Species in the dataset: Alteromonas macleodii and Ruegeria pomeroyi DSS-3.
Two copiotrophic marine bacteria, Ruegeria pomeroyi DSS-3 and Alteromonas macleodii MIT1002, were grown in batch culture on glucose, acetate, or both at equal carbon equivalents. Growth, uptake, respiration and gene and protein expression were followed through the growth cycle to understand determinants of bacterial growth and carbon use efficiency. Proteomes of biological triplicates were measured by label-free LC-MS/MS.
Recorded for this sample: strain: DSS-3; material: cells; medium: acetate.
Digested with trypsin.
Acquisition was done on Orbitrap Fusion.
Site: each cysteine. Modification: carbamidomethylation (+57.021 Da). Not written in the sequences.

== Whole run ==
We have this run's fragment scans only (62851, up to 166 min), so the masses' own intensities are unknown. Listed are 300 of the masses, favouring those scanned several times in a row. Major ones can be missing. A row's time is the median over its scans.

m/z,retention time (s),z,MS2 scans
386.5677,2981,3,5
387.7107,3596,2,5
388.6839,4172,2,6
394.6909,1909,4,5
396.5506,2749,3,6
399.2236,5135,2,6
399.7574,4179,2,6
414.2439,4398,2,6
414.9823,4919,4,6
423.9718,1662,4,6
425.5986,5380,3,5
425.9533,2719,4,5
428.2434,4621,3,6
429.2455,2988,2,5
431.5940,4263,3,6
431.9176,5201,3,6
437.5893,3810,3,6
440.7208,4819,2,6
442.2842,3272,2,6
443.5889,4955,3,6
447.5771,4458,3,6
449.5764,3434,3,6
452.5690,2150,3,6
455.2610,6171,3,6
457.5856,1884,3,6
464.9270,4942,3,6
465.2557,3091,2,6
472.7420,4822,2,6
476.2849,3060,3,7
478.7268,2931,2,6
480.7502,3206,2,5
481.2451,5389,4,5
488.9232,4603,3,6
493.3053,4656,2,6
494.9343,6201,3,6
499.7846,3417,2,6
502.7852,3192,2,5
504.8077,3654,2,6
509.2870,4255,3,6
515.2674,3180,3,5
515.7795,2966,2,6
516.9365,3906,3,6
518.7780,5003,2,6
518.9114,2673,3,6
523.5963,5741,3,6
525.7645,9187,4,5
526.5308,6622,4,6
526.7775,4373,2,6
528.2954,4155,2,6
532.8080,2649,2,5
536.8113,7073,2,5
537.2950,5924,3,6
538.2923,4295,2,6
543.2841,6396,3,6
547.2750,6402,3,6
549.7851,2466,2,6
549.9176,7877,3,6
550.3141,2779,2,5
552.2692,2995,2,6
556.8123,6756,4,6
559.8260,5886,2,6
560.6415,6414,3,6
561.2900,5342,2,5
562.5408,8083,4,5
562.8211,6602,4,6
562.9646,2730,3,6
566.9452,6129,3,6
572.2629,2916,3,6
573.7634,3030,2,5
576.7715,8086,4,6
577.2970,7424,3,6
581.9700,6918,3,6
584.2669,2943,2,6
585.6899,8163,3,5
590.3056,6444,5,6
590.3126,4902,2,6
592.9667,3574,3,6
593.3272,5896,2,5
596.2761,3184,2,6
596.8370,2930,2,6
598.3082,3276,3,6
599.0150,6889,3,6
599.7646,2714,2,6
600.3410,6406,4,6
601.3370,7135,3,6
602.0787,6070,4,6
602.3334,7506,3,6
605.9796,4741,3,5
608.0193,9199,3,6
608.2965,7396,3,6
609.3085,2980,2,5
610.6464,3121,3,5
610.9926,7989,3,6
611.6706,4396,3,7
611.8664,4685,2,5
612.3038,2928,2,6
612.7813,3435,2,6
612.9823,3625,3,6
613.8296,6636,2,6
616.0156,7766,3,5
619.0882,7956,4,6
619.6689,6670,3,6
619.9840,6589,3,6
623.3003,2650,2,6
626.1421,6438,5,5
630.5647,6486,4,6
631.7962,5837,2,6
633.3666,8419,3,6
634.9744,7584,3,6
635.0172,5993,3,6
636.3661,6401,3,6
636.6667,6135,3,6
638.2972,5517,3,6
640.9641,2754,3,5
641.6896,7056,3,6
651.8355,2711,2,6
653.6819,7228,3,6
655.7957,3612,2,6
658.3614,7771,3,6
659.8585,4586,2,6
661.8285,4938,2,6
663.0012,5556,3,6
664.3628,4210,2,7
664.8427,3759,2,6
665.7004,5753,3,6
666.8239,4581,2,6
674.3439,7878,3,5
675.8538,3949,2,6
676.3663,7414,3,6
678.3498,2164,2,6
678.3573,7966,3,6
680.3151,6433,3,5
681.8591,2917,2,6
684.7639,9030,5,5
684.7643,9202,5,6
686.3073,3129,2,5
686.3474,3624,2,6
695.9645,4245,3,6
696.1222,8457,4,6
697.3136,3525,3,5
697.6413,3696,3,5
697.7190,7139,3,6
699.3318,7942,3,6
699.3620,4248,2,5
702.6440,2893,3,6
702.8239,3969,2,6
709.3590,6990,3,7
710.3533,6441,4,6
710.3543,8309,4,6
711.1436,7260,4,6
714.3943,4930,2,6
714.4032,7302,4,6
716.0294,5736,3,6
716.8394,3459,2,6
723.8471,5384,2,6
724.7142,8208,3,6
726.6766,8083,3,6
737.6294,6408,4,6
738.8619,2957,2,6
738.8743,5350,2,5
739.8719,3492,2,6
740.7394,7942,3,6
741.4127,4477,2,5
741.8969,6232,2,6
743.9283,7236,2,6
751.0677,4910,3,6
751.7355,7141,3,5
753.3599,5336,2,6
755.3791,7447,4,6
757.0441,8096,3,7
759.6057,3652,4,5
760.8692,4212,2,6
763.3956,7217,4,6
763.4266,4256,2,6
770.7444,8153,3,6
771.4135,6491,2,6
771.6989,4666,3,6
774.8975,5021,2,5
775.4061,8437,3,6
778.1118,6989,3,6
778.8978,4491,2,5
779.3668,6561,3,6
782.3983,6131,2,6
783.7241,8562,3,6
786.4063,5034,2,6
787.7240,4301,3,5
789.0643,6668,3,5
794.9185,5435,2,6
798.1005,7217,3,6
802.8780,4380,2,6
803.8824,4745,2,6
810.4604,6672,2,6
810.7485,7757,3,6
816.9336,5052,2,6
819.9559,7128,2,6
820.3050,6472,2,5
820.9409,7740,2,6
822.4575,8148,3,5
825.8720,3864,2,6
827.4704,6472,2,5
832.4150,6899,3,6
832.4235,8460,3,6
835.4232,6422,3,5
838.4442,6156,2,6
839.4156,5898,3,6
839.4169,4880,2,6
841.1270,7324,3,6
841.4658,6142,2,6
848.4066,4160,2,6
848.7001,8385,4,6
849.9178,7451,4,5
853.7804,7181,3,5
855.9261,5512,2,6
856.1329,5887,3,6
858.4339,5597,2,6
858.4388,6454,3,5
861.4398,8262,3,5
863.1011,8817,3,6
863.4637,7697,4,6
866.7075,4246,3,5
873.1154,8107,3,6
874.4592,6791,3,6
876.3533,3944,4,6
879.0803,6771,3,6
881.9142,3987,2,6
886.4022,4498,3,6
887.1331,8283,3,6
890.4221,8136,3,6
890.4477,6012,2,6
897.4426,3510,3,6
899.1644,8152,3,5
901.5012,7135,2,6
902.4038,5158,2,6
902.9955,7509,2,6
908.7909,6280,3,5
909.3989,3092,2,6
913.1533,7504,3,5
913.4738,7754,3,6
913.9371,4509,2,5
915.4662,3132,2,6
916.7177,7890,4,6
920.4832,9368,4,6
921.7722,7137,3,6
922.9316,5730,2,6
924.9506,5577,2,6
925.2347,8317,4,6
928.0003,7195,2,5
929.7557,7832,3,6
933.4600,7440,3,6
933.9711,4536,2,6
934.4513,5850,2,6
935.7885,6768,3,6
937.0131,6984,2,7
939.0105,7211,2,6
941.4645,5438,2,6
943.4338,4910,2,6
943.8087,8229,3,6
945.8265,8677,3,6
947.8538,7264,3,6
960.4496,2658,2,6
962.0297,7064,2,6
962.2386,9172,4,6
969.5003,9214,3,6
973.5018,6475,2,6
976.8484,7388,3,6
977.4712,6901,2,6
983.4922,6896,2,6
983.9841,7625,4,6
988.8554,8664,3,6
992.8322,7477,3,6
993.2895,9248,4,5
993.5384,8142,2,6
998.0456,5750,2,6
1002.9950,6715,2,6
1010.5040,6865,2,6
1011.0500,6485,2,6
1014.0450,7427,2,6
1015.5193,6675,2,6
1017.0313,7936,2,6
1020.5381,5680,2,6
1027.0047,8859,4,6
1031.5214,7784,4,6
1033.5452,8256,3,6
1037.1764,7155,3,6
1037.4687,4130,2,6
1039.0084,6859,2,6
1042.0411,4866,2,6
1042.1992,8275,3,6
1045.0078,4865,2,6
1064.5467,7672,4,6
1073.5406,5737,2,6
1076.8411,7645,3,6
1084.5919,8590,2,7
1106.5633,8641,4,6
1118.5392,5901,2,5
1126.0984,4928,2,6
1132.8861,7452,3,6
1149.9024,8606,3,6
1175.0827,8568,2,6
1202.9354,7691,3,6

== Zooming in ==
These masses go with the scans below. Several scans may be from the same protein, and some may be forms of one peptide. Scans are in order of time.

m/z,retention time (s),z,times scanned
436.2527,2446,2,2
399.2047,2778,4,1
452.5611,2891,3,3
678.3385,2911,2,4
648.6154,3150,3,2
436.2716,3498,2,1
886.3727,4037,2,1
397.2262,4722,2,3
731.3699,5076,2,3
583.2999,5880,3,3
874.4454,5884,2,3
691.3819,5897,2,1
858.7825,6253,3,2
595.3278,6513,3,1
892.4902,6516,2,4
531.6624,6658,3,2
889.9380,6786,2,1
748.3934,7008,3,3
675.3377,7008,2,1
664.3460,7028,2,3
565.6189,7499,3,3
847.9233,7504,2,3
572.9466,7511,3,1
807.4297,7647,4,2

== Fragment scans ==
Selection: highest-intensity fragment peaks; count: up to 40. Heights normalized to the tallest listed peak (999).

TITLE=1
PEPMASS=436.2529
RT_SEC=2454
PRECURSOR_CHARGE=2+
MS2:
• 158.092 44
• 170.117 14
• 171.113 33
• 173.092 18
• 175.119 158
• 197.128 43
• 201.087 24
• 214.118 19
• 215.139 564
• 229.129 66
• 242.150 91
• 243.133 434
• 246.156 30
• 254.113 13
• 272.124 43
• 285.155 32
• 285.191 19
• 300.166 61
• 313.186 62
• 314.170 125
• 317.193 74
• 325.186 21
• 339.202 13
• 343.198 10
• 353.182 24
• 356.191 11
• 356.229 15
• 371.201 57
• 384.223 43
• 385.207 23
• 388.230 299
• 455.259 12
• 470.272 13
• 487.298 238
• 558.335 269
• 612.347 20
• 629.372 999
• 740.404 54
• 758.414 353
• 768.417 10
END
Suggested sequence: IEAAVAAAR
Conf.: confident, 99%
Not ruled out: none
Source protein: Carboxyvinyl-carboxyphosphonate phosphorylmutase (SPO1085, Q5LUG9)
Peak annotations: 158.092: y1-NH3, 171.113: internal AV, 173.092: internal EA-CO, 175.119: y1, 201.087: internal EA, 214.118: internal AAA, 215.139: a2, 229.129: y2-NH3, 242.150: internal AAV, 243.133: b2, 246.156: y2, 254.113: internal EAA-H2O, 272.124: internal EAA, 300.166: y3-NH3, 313.186: internal AAVA, 314.170: b3, 317.193: y3, 371.201: y4-NH3, 385.207: b4, 388.230: y4, 470.272: y5-NH3, 487.298: y5, 558.335: y6, 612.347: y7-NH3, 629.372: y7, 740.404: y8-H2O, 758.414: y8

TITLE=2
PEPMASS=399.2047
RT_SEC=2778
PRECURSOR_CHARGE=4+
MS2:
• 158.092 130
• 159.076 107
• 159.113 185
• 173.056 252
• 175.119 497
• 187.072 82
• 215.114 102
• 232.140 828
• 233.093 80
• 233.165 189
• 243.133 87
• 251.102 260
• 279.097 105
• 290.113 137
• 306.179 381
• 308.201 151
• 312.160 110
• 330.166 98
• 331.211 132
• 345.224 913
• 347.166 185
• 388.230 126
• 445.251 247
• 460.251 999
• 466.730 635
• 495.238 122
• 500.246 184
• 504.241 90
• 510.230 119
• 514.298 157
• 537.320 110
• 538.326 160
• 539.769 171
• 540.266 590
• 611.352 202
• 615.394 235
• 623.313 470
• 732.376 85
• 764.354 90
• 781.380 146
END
Suggested sequence: LRDDYTKDAAGGVGR
Conf.: confident, 99%
Not ruled out: none
Source protein: Benzoyl-CoA oxygenase, B subunit (boxB, Q5LM63)
Peak annotations: 158.092: y1-NH3, 175.119: y1, 215.114: y2-NH3, 232.140: y2, 331.211: y3, 388.230: y4, 445.251: y5, 495.238: b8-H2O++, 500.246: b4, 504.241: b8++, 764.354: b6

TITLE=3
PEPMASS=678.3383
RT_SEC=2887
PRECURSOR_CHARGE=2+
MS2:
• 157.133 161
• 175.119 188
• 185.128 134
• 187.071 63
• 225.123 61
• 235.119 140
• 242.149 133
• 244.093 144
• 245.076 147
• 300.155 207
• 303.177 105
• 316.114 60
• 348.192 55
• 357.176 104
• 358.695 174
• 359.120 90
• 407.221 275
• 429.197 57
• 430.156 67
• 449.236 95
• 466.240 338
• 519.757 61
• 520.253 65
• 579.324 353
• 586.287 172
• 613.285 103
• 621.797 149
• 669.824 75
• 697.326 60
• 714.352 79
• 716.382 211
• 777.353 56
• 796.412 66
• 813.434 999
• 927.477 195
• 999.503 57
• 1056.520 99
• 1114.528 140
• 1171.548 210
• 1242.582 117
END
Suggested sequence: IADENPHLYQR
Conf.: confident, 99%
Not ruled out: none
Source protein: Integration host factor subunit beta (ihfB, Q5LV98)
Peak annotations: 157.133: a2, 175.119: y1, 185.128: b2, 187.071: internal AD, 235.119: internal PH, 244.093: internal EN, 245.076: internal DE, 300.155: b3, 303.177: y2, 316.114: internal ADE, 358.695: y5++, 359.120: internal DEN, 407.221: y6++, 429.197: b4, 430.156: internal ADEN, 466.240: y3, 519.757: y8-H2O++, 520.253: y8-NH3++, 579.324: y4, 613.285: y10-NH3++, 621.797: y10++, 669.824: precursor-NH3++, 716.382: y5, 777.353: b7, 796.412: y6-NH3, 813.434: y6, 927.477: y7, 1056.520: y8, 1171.548: y9, 1242.582: y10

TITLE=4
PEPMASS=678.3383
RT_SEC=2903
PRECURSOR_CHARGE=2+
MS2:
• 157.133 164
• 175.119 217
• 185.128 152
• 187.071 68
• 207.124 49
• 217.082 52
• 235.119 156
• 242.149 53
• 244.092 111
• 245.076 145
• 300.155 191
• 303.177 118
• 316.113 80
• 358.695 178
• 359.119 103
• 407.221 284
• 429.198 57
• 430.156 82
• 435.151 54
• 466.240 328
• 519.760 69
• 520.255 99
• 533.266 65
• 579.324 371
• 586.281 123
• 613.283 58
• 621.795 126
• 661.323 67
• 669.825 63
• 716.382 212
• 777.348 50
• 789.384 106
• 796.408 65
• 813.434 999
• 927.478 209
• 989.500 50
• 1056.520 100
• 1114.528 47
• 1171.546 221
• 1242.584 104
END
The same precursor as scan 3 and at about the same time. Recurring here: that scan's y5++, y6, y6++, y7, y8, y9, y10 and y10++.
Suggested sequence: IADENPHLYQR
Conf.: confident, 99%
Not ruled out: none
Source protein: Integration host factor subunit beta (ihfB, Q5LV98)
Peak annotations: 157.133: a2, 175.119: y1, 185.128: b2, 187.071: internal AD, 207.124: internal PH-CO, 217.082: internal DE-CO, 235.119: internal PH, 244.092: internal EN, 245.076: internal DE, 300.155: b3, 303.177: y2, 316.113: internal ADE, 358.695: y5++, 359.119: internal DEN, 407.221: y6++, 429.198: b4, 430.156: internal ADEN, 466.240: y3, 519.760: y8-H2O++, 520.255: y8-NH3++, 579.324: y4, 586.281: y9++, 613.283: y10-NH3++, 621.795: y10++, 669.825: precursor-NH3++, 716.382: y5, 777.348: b7, 796.408: y6-NH3, 813.434: y6, 927.478: y7, 1056.520: y8, 1171.546: y9, 1242.584: y10

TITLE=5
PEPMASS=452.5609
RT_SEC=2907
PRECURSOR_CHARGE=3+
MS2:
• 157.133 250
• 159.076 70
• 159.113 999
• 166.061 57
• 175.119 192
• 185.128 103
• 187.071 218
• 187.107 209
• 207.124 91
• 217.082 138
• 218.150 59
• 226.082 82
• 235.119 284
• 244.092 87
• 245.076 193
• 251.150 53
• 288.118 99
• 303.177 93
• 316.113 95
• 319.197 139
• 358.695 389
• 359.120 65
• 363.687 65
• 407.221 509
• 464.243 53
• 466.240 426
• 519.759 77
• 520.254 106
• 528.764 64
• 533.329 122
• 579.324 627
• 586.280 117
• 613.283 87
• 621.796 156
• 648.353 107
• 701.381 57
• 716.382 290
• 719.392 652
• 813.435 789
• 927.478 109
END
The same neutral mass as scan 3, at another charge and at about the same time. The peaks in common include that scan's y3, y4, y5, y5++, y6, y6++, y7 and y10++.
Suggested sequence: IADENPHLYQR
Conf.: confident, 99%
Not ruled out: none
Source protein: Integration host factor subunit beta (ihfB, Q5LV98)
Peak annotations: 157.133: a2, 159.076: internal AD-CO, 175.119: y1, 185.128: b2, 187.071: internal AD, 207.124: internal PH-CO, 217.082: internal DE-CO, 226.082: internal EN-H2O, 235.119: internal PH, 244.092: internal EN, 245.076: internal DE, 251.150: internal HL, 303.177: y2, 316.113: internal ADE, 358.695: y5++, 359.120: internal DEN, 407.221: y6++, 464.243: y7++, 466.240: y3, 519.759: y8-H2O++, 520.254: y8-NH3++, 528.764: y8++, 579.324: y4, 586.280: y9++, 613.283: y10-NH3++, 621.796: y10++, 716.382: y5, 813.435: y6, 927.478: y7
Another precursor seems to contribute: SVADTLTAK/2 at m/z 453.25, with 187.107: b2, 218.150: y2, 319.197: y3, 533.329: y5, 648.353: y6, 719.392: y7

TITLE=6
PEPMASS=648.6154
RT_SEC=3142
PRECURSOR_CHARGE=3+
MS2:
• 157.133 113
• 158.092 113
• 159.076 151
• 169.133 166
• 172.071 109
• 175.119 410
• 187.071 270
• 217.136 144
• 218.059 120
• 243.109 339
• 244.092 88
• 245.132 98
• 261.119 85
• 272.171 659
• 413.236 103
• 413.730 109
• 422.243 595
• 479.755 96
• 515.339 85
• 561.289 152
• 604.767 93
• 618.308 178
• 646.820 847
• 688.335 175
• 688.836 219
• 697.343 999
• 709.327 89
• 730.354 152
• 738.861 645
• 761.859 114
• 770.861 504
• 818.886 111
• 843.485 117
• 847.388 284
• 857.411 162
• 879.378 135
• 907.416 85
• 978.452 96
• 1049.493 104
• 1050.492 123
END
Suggested sequence: ADGCM[Oxidation]TGNYDQAEALRR
Conf.: confident, 99%
Not ruled out: none
Source protein: Carboxyvinyl-carboxyphosphonate phosphorylmutase (SPO1085, Q5LUG9)
Peak annotations: 158.092: y1-NH3, 159.076: a2, 172.071: internal GN, 175.119: y1, 187.071: b2, 218.059: internal GC, 244.092: b3, 413.236: y7-H2O++, 413.730: y7-NH3++, 422.243: y7++, 479.755: y8++, 515.339: y4, 561.289: y9++, 618.308: y10++, 646.820: y11++, 688.335: y12-H2O++, 688.836: y12-NH3++, 697.343: y12++, 738.861: y13-CH4SO++, 761.859: y13-H2O++, 770.861: y13++, 843.485: y7, 847.388: y15-CH4SO++, 879.378: y15++

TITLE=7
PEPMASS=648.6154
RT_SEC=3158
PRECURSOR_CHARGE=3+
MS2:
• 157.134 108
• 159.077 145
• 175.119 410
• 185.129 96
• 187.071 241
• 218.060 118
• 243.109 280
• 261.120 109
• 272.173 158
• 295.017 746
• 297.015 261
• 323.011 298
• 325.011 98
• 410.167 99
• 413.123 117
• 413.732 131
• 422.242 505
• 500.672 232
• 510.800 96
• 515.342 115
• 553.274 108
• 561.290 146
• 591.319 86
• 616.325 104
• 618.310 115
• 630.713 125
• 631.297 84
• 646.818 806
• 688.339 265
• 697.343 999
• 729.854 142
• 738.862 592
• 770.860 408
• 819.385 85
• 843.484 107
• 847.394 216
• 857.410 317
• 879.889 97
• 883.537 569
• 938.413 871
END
Same precursor as scan 6 and at about the same time. Recurring here: scan 6's y4, y7, y7++, y9++, y10++, y11++, y12++ and y13++.
Suggested sequence: ADGCM[Oxidation]TGNYDQAEALRR
Conf.: confident, 99%
Not ruled out: none
Source protein: Carboxyvinyl-carboxyphosphonate phosphorylmutase (SPO1085, Q5LUG9)
Peak annotations: 157.134: internal AL-CO, 159.077: a2, 175.119: y1, 185.129: internal AL, 187.071: b2, 218.060: internal GC, 413.732: y7-NH3++, 422.242: y7++, 515.342: y4, 561.290: y9++, 618.310: y10++, 646.818: y11++, 688.339: y12-H2O++, 697.343: y12++, 738.862: y13-CH4SO++, 770.860: y13++, 843.484: y7

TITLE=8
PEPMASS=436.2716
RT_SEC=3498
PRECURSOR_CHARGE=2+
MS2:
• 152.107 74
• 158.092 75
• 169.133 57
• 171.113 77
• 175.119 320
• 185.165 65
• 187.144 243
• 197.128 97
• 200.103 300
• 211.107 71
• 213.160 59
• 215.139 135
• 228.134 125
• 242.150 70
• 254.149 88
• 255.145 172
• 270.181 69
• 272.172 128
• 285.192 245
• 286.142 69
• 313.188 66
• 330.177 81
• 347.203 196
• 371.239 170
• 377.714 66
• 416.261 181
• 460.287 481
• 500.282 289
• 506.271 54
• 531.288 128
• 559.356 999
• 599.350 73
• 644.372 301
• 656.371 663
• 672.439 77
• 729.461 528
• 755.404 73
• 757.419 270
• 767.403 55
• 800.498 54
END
Suggested sequence: AAGIVLTAR
Conf.: confident, 99%
Not ruled out: none
Source protein: Carboxyvinyl-carboxyphosphonate phosphorylmutase (SPO1085, Q5LUG9)
Peak annotations: 158.092: y1-NH3, 171.113: internal GI, 175.119: y1, 185.165: internal IV-CO, 200.103: b3, 213.160: internal IV, 242.150: internal AGI, 270.181: internal GIV, 285.192: a4, 313.188: b4, 330.177: y3-NH3, 347.203: y3, 460.287: y4, 559.356: y5, 672.439: y6, 729.461: y7, 800.498: y8
Another precursor seems to contribute: LTGVEVPR/2 at m/z 435.76, with 215.139: b2, 272.172: y2, 371.239: y3, 500.282: y4, 599.350: y5, 656.371: y6, 757.419: y7

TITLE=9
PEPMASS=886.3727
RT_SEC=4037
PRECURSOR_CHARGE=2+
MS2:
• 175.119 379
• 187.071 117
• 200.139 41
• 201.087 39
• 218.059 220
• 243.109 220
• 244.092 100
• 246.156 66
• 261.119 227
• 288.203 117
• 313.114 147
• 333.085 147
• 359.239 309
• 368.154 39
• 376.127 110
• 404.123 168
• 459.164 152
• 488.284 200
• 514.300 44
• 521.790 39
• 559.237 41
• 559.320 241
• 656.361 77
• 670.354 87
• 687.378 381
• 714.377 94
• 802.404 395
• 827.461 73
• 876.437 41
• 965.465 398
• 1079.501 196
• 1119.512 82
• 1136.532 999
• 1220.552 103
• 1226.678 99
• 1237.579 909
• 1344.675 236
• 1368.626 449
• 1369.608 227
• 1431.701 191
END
Relative to scan 6, this peptide measures about 172.09 Da lighter. The peaks in common include that scan's b2, b3 and y1.
Suggested sequence: ADGCMTGNYDQAEALR
Conf.: confident, 99%
Not ruled out: none
Source protein: Carboxyvinyl-carboxyphosphonate phosphorylmutase (SPO1085, Q5LUG9)
Peak annotations: 175.119: y1, 187.071: b2, 201.087: internal AE, 218.059: internal GC, 244.092: b3, 288.203: y2, 333.085: internal DGC, 359.239: y3, 376.127: a4, 404.123: b4, 488.284: y4, 559.320: y5, 670.354: y6-NH3, 687.378: y6, 802.404: y7, 965.465: y8, 1079.501: y9, 1119.512: y10-NH3, 1136.532: y10, 1220.552: y11-NH3, 1237.579: y11, 1368.626: y12

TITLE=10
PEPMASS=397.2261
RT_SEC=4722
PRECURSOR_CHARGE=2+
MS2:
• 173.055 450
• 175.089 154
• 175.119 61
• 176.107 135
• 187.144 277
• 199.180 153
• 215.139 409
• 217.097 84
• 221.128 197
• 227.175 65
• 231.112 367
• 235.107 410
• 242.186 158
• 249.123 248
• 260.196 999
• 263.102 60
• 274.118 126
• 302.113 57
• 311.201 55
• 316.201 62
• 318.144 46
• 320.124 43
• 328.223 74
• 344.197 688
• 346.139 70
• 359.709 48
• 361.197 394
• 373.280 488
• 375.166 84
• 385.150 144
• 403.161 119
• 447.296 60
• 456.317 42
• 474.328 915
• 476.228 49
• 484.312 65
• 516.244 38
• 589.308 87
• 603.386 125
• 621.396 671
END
Suggested sequence: GDFTLLK
Conf.: confident, 99%
Not ruled out: none
Source protein: Carboxyvinyl-carboxyphosphonate phosphorylmutase (SPO1085, Q5LUG9)
Peak annotations: 173.055: b2, 187.144: internal TL-CO, 199.180: internal LL-CO, 215.139: internal TL, 221.128: internal FT-CO, 227.175: internal LL, 231.112: internal FT-H2O, 235.107: internal DF-CO, 242.186: y2-H2O, 249.123: internal FT, 260.196: y2, 263.102: internal DF, 302.113: b3-H2O, 311.201: y5++, 320.124: b3, 328.223: internal TLL, 359.709: y6-H2O++, 373.280: y3, 403.161: b4-H2O, 456.317: y4-H2O, 474.328: y4, 516.244: b5-H2O, 603.386: y5-H2O, 621.396: y5

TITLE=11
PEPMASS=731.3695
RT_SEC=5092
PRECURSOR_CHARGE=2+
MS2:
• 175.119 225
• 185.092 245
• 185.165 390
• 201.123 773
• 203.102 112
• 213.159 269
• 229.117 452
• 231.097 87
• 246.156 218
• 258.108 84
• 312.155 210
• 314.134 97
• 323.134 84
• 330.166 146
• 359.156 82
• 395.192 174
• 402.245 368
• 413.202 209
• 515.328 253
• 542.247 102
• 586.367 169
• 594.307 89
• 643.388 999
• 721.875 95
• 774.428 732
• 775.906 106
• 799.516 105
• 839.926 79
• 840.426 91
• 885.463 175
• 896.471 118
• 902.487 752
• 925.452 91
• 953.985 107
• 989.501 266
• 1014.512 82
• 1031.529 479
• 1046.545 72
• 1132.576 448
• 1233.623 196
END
Suggested sequence: DLTTEQMGALGVAR
Conf.: confident, 99%
Not ruled out: none
Source protein: Carboxyvinyl-carboxyphosphonate phosphorylmutase (SPO1085, Q5LUG9)
Peak annotations: 175.119: y1, 185.092: internal TT-H2O, 201.123: a2, 203.102: internal TT, 229.117: b2, 231.097: internal TE, 246.156: y2, 258.108: internal EQ, 312.155: b3-H2O, 330.166: b3, 359.156: internal TEQ, 402.245: y4, 413.202: b4-H2O, 515.328: y5, 542.247: b5-H2O, 586.367: y6, 643.388: y7, 774.428: y8, 885.463: y9-NH3, 902.487: y9, 1031.529: y10, 1132.576: y11, 1233.623: y12

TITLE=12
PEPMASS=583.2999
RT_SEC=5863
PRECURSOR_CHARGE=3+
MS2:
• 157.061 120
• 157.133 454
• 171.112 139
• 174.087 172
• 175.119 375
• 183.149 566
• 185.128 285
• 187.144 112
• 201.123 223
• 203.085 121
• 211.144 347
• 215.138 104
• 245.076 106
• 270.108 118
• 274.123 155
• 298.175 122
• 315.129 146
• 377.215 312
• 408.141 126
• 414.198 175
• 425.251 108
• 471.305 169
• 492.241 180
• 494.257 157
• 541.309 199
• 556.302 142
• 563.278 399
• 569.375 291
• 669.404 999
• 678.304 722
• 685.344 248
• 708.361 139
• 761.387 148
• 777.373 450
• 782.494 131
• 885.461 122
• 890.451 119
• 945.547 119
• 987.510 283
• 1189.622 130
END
Suggested sequence: AGADVIYAPLVDADTTR
Conf.: confident, 99%
Not ruled out: none
Source protein: Carboxyvinyl-carboxyphosphonate phosphorylmutase (SPO1085, Q5LUG9)
Peak annotations: 175.119: y1, 315.129: b4, 377.215: y3, 414.198: b5, 492.241: y4, 494.257: y9++, 563.278: y5, 678.304: y6, 761.387: b8, 777.373: y7, 890.451: y8, 987.510: y9

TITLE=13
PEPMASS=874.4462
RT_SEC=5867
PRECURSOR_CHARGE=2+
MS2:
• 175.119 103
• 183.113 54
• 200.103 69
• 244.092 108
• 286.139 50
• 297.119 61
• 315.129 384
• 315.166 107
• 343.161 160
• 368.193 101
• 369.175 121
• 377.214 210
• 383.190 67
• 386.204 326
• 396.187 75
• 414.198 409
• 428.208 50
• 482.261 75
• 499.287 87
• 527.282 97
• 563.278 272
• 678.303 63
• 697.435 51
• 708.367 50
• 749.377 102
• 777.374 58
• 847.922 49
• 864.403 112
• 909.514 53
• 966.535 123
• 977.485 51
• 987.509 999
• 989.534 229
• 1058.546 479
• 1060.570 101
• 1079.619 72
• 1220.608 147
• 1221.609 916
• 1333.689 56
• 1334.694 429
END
The same neutral mass as scan 12, in a different charge state and at about the same time. The peaks in common include scan 12's b4, b5, y1, y3, y5, y6, y7 and y9.
Suggested sequence: AGADVIYAPLVDADTTR
Conf.: confident, 99%
Not ruled out: none
Source protein: Carboxyvinyl-carboxyphosphonate phosphorylmutase (SPO1085, Q5LUG9)
Peak annotations: 175.119: y1, 200.103: b3, 244.092: internal GAD, 286.139: internal ADV, 297.119: b4-H2O, 315.129: b4, 343.161: internal GADV, 377.214: y3, 386.204: a5, 396.187: b5-H2O, 414.198: b5, 499.287: a6, 527.282: b6, 563.278: y5, 678.303: y6, 777.374: y7, 987.509: y9, 1058.546: y10, 1221.609: y11, 1334.694: y12

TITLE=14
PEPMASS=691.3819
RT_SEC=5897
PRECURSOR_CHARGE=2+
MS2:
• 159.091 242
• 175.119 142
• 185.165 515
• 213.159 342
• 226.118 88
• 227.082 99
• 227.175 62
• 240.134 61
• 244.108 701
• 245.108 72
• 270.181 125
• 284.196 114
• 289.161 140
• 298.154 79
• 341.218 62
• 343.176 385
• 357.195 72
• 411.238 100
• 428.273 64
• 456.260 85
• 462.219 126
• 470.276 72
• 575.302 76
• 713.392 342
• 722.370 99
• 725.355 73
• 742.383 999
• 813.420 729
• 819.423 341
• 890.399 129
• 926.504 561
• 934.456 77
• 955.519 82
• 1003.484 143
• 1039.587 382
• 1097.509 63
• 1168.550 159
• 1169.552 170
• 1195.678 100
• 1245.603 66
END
Suggested sequence: WGVLLAPQVENR
Conf.: confident, 99%
Not ruled out: none
Source protein: Benzoyl-CoA oxygenase, B subunit (boxB, Q5LM63)
Peak annotations: 159.091: immonium W, 175.119: y1, 226.118: internal PQ, 227.175: internal LL, 244.108: b2, 270.181: internal GVL, 289.161: y2, 343.176: b3, 456.260: b4, 725.355: y6-NH3, 742.383: y6, 813.420: y7, 926.504: y8, 1039.587: y9, 1195.678: y11
Another precursor seems to contribute: VIAYDPFLGEEK/2 at m/z 690.85, with 213.159: b2, 284.196: b3, 462.219: y4, 575.302: y5, 722.370: y6, 819.423: y7, 934.456: y8, 1097.509: y9, 1168.550: y10

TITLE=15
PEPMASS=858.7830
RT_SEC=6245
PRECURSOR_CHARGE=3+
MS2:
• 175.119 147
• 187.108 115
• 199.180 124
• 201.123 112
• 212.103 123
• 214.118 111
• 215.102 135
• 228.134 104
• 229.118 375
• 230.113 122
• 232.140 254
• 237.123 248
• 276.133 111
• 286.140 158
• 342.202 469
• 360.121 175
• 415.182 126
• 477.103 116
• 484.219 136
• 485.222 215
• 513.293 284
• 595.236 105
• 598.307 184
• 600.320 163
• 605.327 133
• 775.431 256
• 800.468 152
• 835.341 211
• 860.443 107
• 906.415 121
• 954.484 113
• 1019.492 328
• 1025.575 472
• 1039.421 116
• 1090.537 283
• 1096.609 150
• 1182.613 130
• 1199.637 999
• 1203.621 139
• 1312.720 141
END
Suggested sequence: LDLINVSYDTQIPNNVGLSQDKK
Conf.: probable, 90%
Not ruled out: none
Source protein: Benzoyl-CoA oxygenase, B subunit (boxB, Q5LM63)
Peak annotations: 187.108: y3-NH3++, 201.123: a2, 229.118: b2, 342.202: b3, 600.320: y11++, 605.327: y5, 775.431: y7, 1182.613: y11-NH3, 1199.637: y11, 1312.720: y12

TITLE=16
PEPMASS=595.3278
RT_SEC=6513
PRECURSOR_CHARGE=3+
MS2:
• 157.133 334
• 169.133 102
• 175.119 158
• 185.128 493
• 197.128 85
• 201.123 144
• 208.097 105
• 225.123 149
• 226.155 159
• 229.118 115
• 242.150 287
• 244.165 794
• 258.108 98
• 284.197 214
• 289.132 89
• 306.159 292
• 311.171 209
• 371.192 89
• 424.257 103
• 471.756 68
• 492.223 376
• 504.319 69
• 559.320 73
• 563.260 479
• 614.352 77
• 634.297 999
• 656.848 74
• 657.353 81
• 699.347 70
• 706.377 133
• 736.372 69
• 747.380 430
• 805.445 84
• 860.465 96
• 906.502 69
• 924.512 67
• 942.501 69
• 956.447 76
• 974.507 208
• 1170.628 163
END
Suggested sequence: ALVATGTPVNLLAAGEMR
Conf.: confident, 99%
Not ruled out: none
Source protein: Carboxyvinyl-carboxyphosphonate phosphorylmutase (SPO1085, Q5LUG9)
Peak annotations: 157.133: a2, 169.133: internal PV-CO, 175.119: y1, 185.128: b2, 197.128: internal PV, 258.108: internal AGE, 284.197: b3, 289.132: y2-NH3, 306.159: y2, 311.171: internal PVN, 424.257: internal PVNL, 492.223: y4, 563.260: y5, 614.352: b7, 634.297: y6, 706.377: y14-H2O++, 747.380: y7, 860.465: y8, 906.502: b10-H2O, 924.512: b10, 974.507: y9, 1170.628: y11
Another precursor seems to contribute: LQEVLDAAHVSDFLPK/3 at m/z 594.65, with 242.150: b2, 244.165: y2, 371.192: b3, 504.319: y4, 805.445: y7, 942.501: y8

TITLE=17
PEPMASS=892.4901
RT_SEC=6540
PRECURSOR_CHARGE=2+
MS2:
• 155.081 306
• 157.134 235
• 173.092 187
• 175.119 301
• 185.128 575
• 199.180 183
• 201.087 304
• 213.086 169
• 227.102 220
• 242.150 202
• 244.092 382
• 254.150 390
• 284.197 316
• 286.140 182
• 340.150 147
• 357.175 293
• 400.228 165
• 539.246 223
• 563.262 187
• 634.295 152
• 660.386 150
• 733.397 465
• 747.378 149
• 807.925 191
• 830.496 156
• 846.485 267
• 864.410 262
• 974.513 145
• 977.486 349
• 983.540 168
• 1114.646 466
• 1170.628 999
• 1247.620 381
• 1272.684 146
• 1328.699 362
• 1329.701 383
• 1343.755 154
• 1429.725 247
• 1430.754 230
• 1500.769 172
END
The same neutral mass as scan 16, at another charge and at about the same time. The peaks in common include scan 16's b2, b3, y1, y5, y6, y7, y9 and y11.
Suggested sequence: ALVATGTPVNLLAAGEMR
Conf.: confident, 99%
Not ruled out: none
Source protein: Carboxyvinyl-carboxyphosphonate phosphorylmutase (SPO1085, Q5LUG9)
Peak annotations: 157.134: a2, 175.119: y1, 185.128: b2, 284.197: b3, 357.175: internal TGTP, 563.262: y5, 634.295: y6, 747.378: y7, 974.513: y9, 1170.628: y11, 1328.699: y13, 1329.701: y13 isotope, 1429.725: y14, 1500.769: y15

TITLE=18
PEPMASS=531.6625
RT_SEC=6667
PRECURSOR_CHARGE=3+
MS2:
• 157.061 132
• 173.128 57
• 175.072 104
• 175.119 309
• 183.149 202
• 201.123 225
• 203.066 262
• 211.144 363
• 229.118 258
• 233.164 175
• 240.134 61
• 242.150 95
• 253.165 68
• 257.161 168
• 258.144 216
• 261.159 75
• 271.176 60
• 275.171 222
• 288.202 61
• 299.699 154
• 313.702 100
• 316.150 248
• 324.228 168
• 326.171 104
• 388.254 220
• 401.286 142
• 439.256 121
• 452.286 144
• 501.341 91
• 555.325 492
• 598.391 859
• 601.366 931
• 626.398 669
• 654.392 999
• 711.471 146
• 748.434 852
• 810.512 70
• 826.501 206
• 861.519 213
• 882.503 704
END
Suggested sequence: IRDLGVIDLPLIQK
Conf.: confident, 99%
Not ruled out: none
Source protein: Benzoyl-CoA oxygenase, B subunit (boxB, Q5LM63)
Peak annotations: 183.149: internal LP-CO, 201.123: internal DL-CO, 211.144: internal LP, 229.118: internal DL, 242.150: internal IQ, 253.165: b2-NH3, 257.161: y2-H2O, 258.144: y2-NH3, 275.171: y2, 299.699: y5++, 324.228: internal LPL, 326.171: internal DLP, 388.254: y3, 439.256: internal IDLP, 452.286: internal PLIQ, 501.341: y4, 555.325: b5, 598.391: y5, 626.398: a6, 654.392: b6, 711.471: y6, 826.501: y7, 882.503: b8

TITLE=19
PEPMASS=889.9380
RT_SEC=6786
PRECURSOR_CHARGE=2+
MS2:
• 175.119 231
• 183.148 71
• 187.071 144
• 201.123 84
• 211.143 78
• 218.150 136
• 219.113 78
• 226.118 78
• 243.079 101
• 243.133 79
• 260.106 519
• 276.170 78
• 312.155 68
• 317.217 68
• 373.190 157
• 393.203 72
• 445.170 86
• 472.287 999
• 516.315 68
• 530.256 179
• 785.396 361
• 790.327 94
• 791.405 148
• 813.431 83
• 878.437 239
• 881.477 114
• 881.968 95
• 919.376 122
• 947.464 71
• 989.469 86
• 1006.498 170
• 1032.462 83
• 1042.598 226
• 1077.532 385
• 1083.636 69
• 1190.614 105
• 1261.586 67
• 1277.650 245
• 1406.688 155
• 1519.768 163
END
Suggested sequence: MQLESLAQSGFDPLSR
Conf.: confident, 99%
Not ruled out: none
Source protein: Benzoyl-CoA oxygenase, B subunit (boxB, Q5LM63)
Peak annotations: 175.119: y1, 183.148: internal PL-CO, 201.123: internal SL, 211.143: internal PL, 243.079: b2-NH3, 243.133: internal LE, 260.106: b2, 373.190: b3, 472.287: y4, 791.405: y7, 878.437: y8, 989.469: y9-NH3, 1006.498: y9, 1077.532: y10, 1190.614: y11, 1277.650: y12, 1406.688: y13, 1519.768: y14

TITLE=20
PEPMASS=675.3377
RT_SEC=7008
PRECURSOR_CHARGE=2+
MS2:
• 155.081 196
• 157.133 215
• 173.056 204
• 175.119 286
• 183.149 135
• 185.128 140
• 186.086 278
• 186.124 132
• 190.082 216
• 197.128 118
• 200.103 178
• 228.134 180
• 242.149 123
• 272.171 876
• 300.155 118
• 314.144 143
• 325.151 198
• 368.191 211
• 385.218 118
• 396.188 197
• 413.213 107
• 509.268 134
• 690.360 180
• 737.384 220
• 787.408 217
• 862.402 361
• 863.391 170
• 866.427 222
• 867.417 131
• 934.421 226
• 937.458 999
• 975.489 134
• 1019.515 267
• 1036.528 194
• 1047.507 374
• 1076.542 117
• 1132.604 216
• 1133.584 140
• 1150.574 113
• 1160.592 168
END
Suggested sequence: GAANVAEVEALLNG plus a sodium ion in place of a proton (+21.982 Da), site not determined
Conf.: probable, 90%
Not ruled out: none
Source protein: Carboxyvinyl-carboxyphosphonate phosphorylmutase (SPO1085, Q5LUG9)
Peak annotations: 157.133: internal AL-CO, 173.056: y2-NH3, 185.128: internal AL, 186.086: internal AN, 190.082: y2, 200.103: b3, 228.134: internal LN, 300.155: internal VAE, 314.144: b4, 385.218: a5, 396.188: b5-NH3, 413.213: b5, 737.384: y7, 863.391: b9, 866.427: y8, 934.421: b10, 937.458: y9, 1019.515: y10-NH3, 1036.528: y10, 1047.507: b11, 1132.604: a12, 1150.574: y11, 1160.592: b12

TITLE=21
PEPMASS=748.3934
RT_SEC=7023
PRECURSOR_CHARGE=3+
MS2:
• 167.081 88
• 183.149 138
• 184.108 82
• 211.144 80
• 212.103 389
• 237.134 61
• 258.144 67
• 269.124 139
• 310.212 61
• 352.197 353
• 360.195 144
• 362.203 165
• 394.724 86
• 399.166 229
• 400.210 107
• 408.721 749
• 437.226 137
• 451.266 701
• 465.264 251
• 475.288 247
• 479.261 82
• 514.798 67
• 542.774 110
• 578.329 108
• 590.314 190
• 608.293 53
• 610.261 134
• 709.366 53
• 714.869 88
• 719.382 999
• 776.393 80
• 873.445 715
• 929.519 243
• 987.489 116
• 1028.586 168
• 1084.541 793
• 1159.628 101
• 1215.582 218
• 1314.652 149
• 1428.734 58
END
Suggested sequence: TLHVPGNPLVMPNPWDIGSAK
Conf.: confident, 99%
Not ruled out: none
Source protein: Carboxyvinyl-carboxyphosphonate phosphorylmutase (SPO1085, Q5LUG9)
Peak annotations: 183.149: internal PL-CO, 184.108: internal NP-CO, 211.144: internal PL, 212.103: internal NP, 237.134: internal HV, 258.144: internal IGS, 269.124: internal PGN, 310.212: internal PLV, 352.197: b3, 360.195: b7++, 362.203: y4, 399.166: internal PWD, 400.210: b8-NH3++, 408.721: b8++, 437.226: y8++, 451.266: b4, 465.264: b9++, 475.288: y5, 479.261: internal PGNPL, 514.798: b10++, 542.774: y10++, 578.329: internal PGNPLV, 590.314: y6, 608.293: y11++, 610.261: internal PNPWD, 719.382: b7, 776.393: y7, 873.445: y8, 929.519: b9, 987.489: y9, 1028.586: b10, 1084.541: y10, 1159.628: b11, 1215.582: y11, 1314.652: y12

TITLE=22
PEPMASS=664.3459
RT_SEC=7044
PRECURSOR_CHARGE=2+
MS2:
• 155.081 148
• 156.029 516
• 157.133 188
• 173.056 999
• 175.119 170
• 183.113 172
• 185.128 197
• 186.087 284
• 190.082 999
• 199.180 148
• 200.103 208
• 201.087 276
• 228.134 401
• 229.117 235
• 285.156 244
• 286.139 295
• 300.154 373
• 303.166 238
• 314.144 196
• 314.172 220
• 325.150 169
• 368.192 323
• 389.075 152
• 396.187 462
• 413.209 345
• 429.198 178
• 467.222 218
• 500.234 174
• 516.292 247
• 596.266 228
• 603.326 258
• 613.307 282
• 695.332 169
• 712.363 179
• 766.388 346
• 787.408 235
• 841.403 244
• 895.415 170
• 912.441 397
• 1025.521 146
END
Compared with scan 20, the neutral mass is about 21.98 Da lighter. The peaks in common include that scan's b3, b4, b5 and y2. Moved by the same mass: that scan's b9 to 841.403, b10 to 912.441, b11 to 1025.521.
Suggested sequence: GAANVAEVEALLNG
Conf.: confident, 99%
Not ruled out: none
Source protein: Carboxyvinyl-carboxyphosphonate phosphorylmutase (SPO1085, Q5LUG9)
Peak annotations: 157.133: internal AL-CO, 173.056: y2-NH3, 185.128: internal AL, 186.087: internal AN, 190.082: y2, 200.103: b3, 201.087: internal AE, 228.134: internal LN, 229.117: internal EV, 286.139: y3-NH3, 300.154: internal VAE, 303.166: y3, 314.144: b4, 314.172: internal EAL, 396.187: b5-NH3, 413.209: b5, 429.198: internal AEVE, 467.222: b6-NH3, 596.266: b7-NH3, 695.332: b8-NH3, 712.363: b8, 841.403: b9, 895.415: b10-NH3, 912.441: b10, 1025.521: b11
Another precursor seems to contribute: GLNAQWTDGGLLYSPPFR/3 at m/z 664.67, with 175.119: y1, 285.156: b3, 516.292: y4, 603.326: y5, 766.388: y6

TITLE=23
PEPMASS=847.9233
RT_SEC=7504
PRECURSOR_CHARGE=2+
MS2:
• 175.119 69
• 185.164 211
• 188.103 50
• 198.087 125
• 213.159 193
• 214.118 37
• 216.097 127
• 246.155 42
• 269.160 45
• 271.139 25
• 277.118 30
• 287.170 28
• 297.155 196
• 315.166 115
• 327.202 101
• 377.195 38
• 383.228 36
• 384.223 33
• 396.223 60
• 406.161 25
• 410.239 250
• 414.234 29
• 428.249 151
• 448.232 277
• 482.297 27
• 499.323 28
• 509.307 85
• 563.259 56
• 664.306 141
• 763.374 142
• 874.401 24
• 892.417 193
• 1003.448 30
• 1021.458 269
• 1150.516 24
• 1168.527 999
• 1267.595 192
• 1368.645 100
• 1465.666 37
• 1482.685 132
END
Suggested sequence: IVNTVFEEVTDAMAR
Conf.: confident, 99%
Not ruled out: none
Source protein: Integration host factor subunit beta (ihfB, Q5LV98)
Peak annotations: 175.119: y1, 185.164: a2, 188.103: internal NT-CO, 198.087: internal NT-H2O, 213.159: b2, 214.118: internal VN, 216.097: internal NT, 246.155: y2, 277.118: internal FE, 297.155: internal VNT-H2O, 315.166: internal VNT, 327.202: b3, 377.195: y3, 406.161: internal FEE, 410.239: b4-H2O, 414.234: internal VNTV, 428.249: b4, 448.232: y4, 509.307: b5-H2O, 563.259: y5, 664.306: y6, 763.374: y7, 874.401: y8-H2O, 892.417: y8, 1003.448: y9-H2O, 1021.458: y9, 1150.516: y10-H2O, 1168.527: y10, 1267.595: y11, 1368.645: y12, 1465.666: y13-NH3, 1482.685: y13

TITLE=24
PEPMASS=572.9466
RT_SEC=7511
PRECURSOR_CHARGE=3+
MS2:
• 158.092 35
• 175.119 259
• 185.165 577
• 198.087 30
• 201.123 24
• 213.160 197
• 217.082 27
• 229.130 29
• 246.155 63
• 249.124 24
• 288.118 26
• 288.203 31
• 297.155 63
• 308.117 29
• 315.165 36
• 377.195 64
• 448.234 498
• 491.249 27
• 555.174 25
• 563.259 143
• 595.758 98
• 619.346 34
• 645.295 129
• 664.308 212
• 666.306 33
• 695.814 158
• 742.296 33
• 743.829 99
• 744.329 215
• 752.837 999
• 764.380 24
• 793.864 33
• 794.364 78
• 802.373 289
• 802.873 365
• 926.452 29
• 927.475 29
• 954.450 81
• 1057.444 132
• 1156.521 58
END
Compared with scan 23, this peptide measures about 21.99 Da heavier. The peaks in common include scan 23's b2, y1, y2, y3, y4, y5 and y6.
Suggested sequence: IVNTVFEEVTDAMAR with a sodium ion in place of a proton (+21.982 Da) (unlocalised)
Conf.: probable, 90%
Not ruled out: none
Source protein: Integration host factor subunit beta (ihfB, Q5LV98)
Peak annotations: 158.092: y1-NH3, 175.119: y1, 185.165: a2, 201.123: internal TV, 213.160: b2, 217.082: internal TD, 229.130: y2-NH3, 246.155: y2, 288.118: internal TDA, 297.155: internal VNT-H2O, 315.165: internal VNT, 377.195: y3, 448.234: y4, 563.259: y5, 595.758: y10++, 645.295: y11++, 664.308: y6, 695.814: y12++, 743.829: y13-H2O++, 744.329: y13-NH3++, 752.837: y13++, 793.864: y14-NH3++, 802.373: y14++, 802.873: y14++ isotope, 926.452: a8, 954.450: b8

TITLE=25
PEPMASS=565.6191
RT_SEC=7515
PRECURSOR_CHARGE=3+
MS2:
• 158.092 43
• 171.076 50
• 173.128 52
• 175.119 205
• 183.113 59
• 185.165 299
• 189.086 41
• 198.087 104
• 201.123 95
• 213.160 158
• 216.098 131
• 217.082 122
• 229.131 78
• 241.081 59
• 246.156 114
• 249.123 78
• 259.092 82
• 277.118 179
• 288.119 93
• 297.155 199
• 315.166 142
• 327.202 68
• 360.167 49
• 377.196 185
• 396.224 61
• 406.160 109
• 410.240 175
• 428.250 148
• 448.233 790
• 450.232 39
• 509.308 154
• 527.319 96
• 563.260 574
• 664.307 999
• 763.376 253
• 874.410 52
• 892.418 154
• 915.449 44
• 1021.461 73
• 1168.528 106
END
The same neutral mass as scan 23, in a different charge state and at about the same time. Shared peaks include that scan's y3, y4, y5, y6, y7, y8, y9 and y10.
Suggested sequence: IVNTVFEEVTDAMAR
Conf.: confident, 99%
Not ruled out: none
Source protein: Integration host factor subunit beta (ihfB, Q5LV98)
Peak annotations: 158.092: y1-NH3, 173.128: internal TV-CO, 175.119: y1, 183.113: internal TV-H2O, 185.165: a2, 189.086: internal TD-CO, 198.087: internal NT-H2O, 201.123: internal TV, 213.160: b2, 216.098: internal NT, 217.082: internal TD, 229.131: y2-NH3, 241.081: internal EE-H2O, 246.156: y2, 249.123: internal FE-CO, 259.092: internal EE, 277.118: internal FE, 288.119: internal TDA, 297.155: internal VNT-H2O, 315.166: internal VNT, 327.202: b3, 360.167: y3-NH3, 377.196: y3, 406.160: internal FEE, 410.240: b4-H2O, 428.250: b4, 448.233: y4, 509.308: b5-H2O, 527.319: b5, 563.260: y5, 664.307: y6, 763.376: y7, 874.410: y8-H2O, 892.418: y8, 915.449: b8-NH3, 1021.461: y9, 1168.528: y10

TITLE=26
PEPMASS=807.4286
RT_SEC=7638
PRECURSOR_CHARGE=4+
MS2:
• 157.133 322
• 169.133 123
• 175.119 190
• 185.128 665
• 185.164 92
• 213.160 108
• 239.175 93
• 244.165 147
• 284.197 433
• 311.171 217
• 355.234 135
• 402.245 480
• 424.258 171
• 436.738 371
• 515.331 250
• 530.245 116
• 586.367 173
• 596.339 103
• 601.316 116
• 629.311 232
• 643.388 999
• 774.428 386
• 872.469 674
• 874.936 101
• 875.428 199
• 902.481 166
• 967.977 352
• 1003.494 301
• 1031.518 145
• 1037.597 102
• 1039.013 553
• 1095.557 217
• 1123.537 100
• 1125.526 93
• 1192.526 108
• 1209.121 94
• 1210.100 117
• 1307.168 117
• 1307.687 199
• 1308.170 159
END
Compared with scan 17, the neutral mass is about 1442.72 Da heavier. The peaks in common include that scan's b2, b3 and y1.
Suggested sequence: ALVATGTPVNLLAAGEMRDLTTEQMGALGVAR
Conf.: confident, 99%
Not ruled out: none
Source protein: Carboxyvinyl-carboxyphosphonate phosphorylmutase (SPO1085, Q5LUG9)
Peak annotations: 157.133: a2, 175.119: y1, 185.128: b2, 185.164: internal LV-CO, 213.160: internal LV, 284.197: b3, 311.171: internal PVN, 355.234: b4, 402.245: y4, 424.258: internal PVNL, 515.331: y5, 586.367: y6, 596.339: b7-H2O, 643.388: y7, 774.428: y8, 874.936: y16++, 902.481: y9, 967.977: y18++, 1003.494: y19++, 1031.518: y10, 1037.597: b11, 1039.013: y20++, 1095.557: y21++, 1209.121: y23++, 1307.168: y25++

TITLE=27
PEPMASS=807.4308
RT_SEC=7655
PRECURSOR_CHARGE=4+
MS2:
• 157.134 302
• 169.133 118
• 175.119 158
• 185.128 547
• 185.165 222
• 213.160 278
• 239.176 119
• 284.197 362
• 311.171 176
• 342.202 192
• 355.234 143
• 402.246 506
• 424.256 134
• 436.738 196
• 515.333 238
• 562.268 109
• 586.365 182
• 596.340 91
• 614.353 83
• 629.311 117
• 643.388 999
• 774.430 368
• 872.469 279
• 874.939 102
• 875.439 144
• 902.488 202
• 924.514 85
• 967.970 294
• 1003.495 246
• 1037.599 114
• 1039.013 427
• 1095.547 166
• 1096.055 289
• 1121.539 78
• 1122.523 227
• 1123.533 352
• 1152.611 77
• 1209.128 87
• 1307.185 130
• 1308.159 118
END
Same precursor as scan 26 and at about the same time. Shared peaks include scan 26's y9, y16++, y18++, y19++, y20++, y21++, y23++ and y25++.
Suggested sequence: ALVATGTPVNLLAAGEMRDLTTEQMGALGVAR
Conf.: confident, 99%
Not ruled out: none
Source protein: Carboxyvinyl-carboxyphosphonate phosphorylmutase (SPO1085, Q5LUG9)
Peak annotations: 157.134: a2, 175.119: y1, 185.128: b2, 185.165: internal LV-CO, 213.160: internal LV, 284.197: b3, 311.171: internal PVN, 355.234: b4, 402.246: y4, 424.256: internal PVNL, 515.333: y5, 586.365: y6, 596.340: b7-H2O, 614.353: b7, 643.388: y7, 774.430: y8, 874.939: y16++, 875.439: y16++ isotope, 902.488: y9, 924.514: b10, 967.970: y18++, 1003.495: y19++, 1037.599: b11, 1039.013: y20++, 1095.547: y21++, 1096.055: y21++ isotope, 1209.128: y23++, 1307.185: y25++

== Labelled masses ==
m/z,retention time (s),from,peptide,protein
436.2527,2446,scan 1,IEAAVAAAR,Carboxyvinyl-carboxyphosphonate phosphorylmutase (Q5LUG9)
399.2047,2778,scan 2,LRDDYTKDAAGGVGR,boxB
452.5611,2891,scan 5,IADENPHLYQR,ihfB
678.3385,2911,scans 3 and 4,IADENPHLYQR,ihfB
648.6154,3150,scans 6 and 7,ADGCM[Oxidation]TGNYDQAEALRR,Carboxyvinyl-carboxyphosphonate phosphorylmutase (Q5LUG9)
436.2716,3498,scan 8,AAGIVLTAR,Carboxyvinyl-carboxyphosphonate phosphorylmutase (Q5LUG9)
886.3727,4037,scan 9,ADGCMTGNYDQAEALR,Carboxyvinyl-carboxyphosphonate phosphorylmutase (Q5LUG9)
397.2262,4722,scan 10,GDFTLLK,Carboxyvinyl-carboxyphosphonate phosphorylmutase (Q5LUG9)
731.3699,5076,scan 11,DLTTEQMGALGVAR,Carboxyvinyl-carboxyphosphonate phosphorylmutase (Q5LUG9)
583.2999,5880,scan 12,AGADVIYAPLVDADTTR,Carboxyvinyl-carboxyphosphonate phosphorylmutase (Q5LUG9)
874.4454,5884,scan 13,AGADVIYAPLVDADTTR,Carboxyvinyl-carboxyphosphonate phosphorylmutase (Q5LUG9)
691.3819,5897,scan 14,WGVLLAPQVENR,boxB
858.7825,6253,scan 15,LDLINVSYDTQIPNNVGLSQDKK,boxB
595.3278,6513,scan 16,ALVATGTPVNLLAAGEMR,Carboxyvinyl-carboxyphosphonate phosphorylmutase (Q5LUG9)
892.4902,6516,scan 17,ALVATGTPVNLLAAGEMR,Carboxyvinyl-carboxyphosphonate phosphorylmutase (Q5LUG9)
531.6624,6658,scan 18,IRDLGVIDLPLIQK,boxB
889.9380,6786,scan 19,MQLESLAQSGFDPLSR,boxB
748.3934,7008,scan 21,TLHVPGNPLVMPNPWDIGSAK,Carboxyvinyl-carboxyphosphonate phosphorylmutase (Q5LUG9)
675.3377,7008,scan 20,"GAANVAEVEALLNG plus a sodium ion in place of a proton (+21.982 Da), site not determined",Carboxyvinyl-carboxyphosphonate phosphorylmutase (Q5LUG9)
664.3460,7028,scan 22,GAANVAEVEALLNG,Carboxyvinyl-carboxyphosphonate phosphorylmutase (Q5LUG9)
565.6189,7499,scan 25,IVNTVFEEVTDAMAR,ihfB
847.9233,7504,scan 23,IVNTVFEEVTDAMAR,ihfB
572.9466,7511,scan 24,IVNTVFEEVTDAMAR with a sodium ion in place of a proton (+21.982 Da) (unlocalised),ihfB
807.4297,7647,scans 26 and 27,ALVATGTPVNLLAAGEMRDLTTEQMGALGVAR,Carboxyvinyl-carboxyphosphonate phosphorylmutase (Q5LUG9)

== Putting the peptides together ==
- Scans 1, 6, 7, 8, 9, 10, 11, 12, 13, 16, 17, 20, 21, 22, 26 and 27: 11 peptides of Carboxyvinyl-carboxyphosphonate phosphorylmutase (SPO1085, Q5LUG9). These scans cover residues 12-32, 133-167, 174-222 and 248-268 of its 268 residues.
- Scans 2, 14, 15, 18 and 19: 5 peptides of Benzoyl-CoA oxygenase, B subunit (boxB, Q5LM63). These scans cover residues 2-24, 79-90, 221-236, 281-294 and 368-382 of its 483 residues.
- Scans 3, 4, 5, 23, 24 and 25: 2 peptides of Integration host factor subunit beta (ihfB, Q5LV98). These scans cover residues 10-20 and 25-39 of its 94 residues.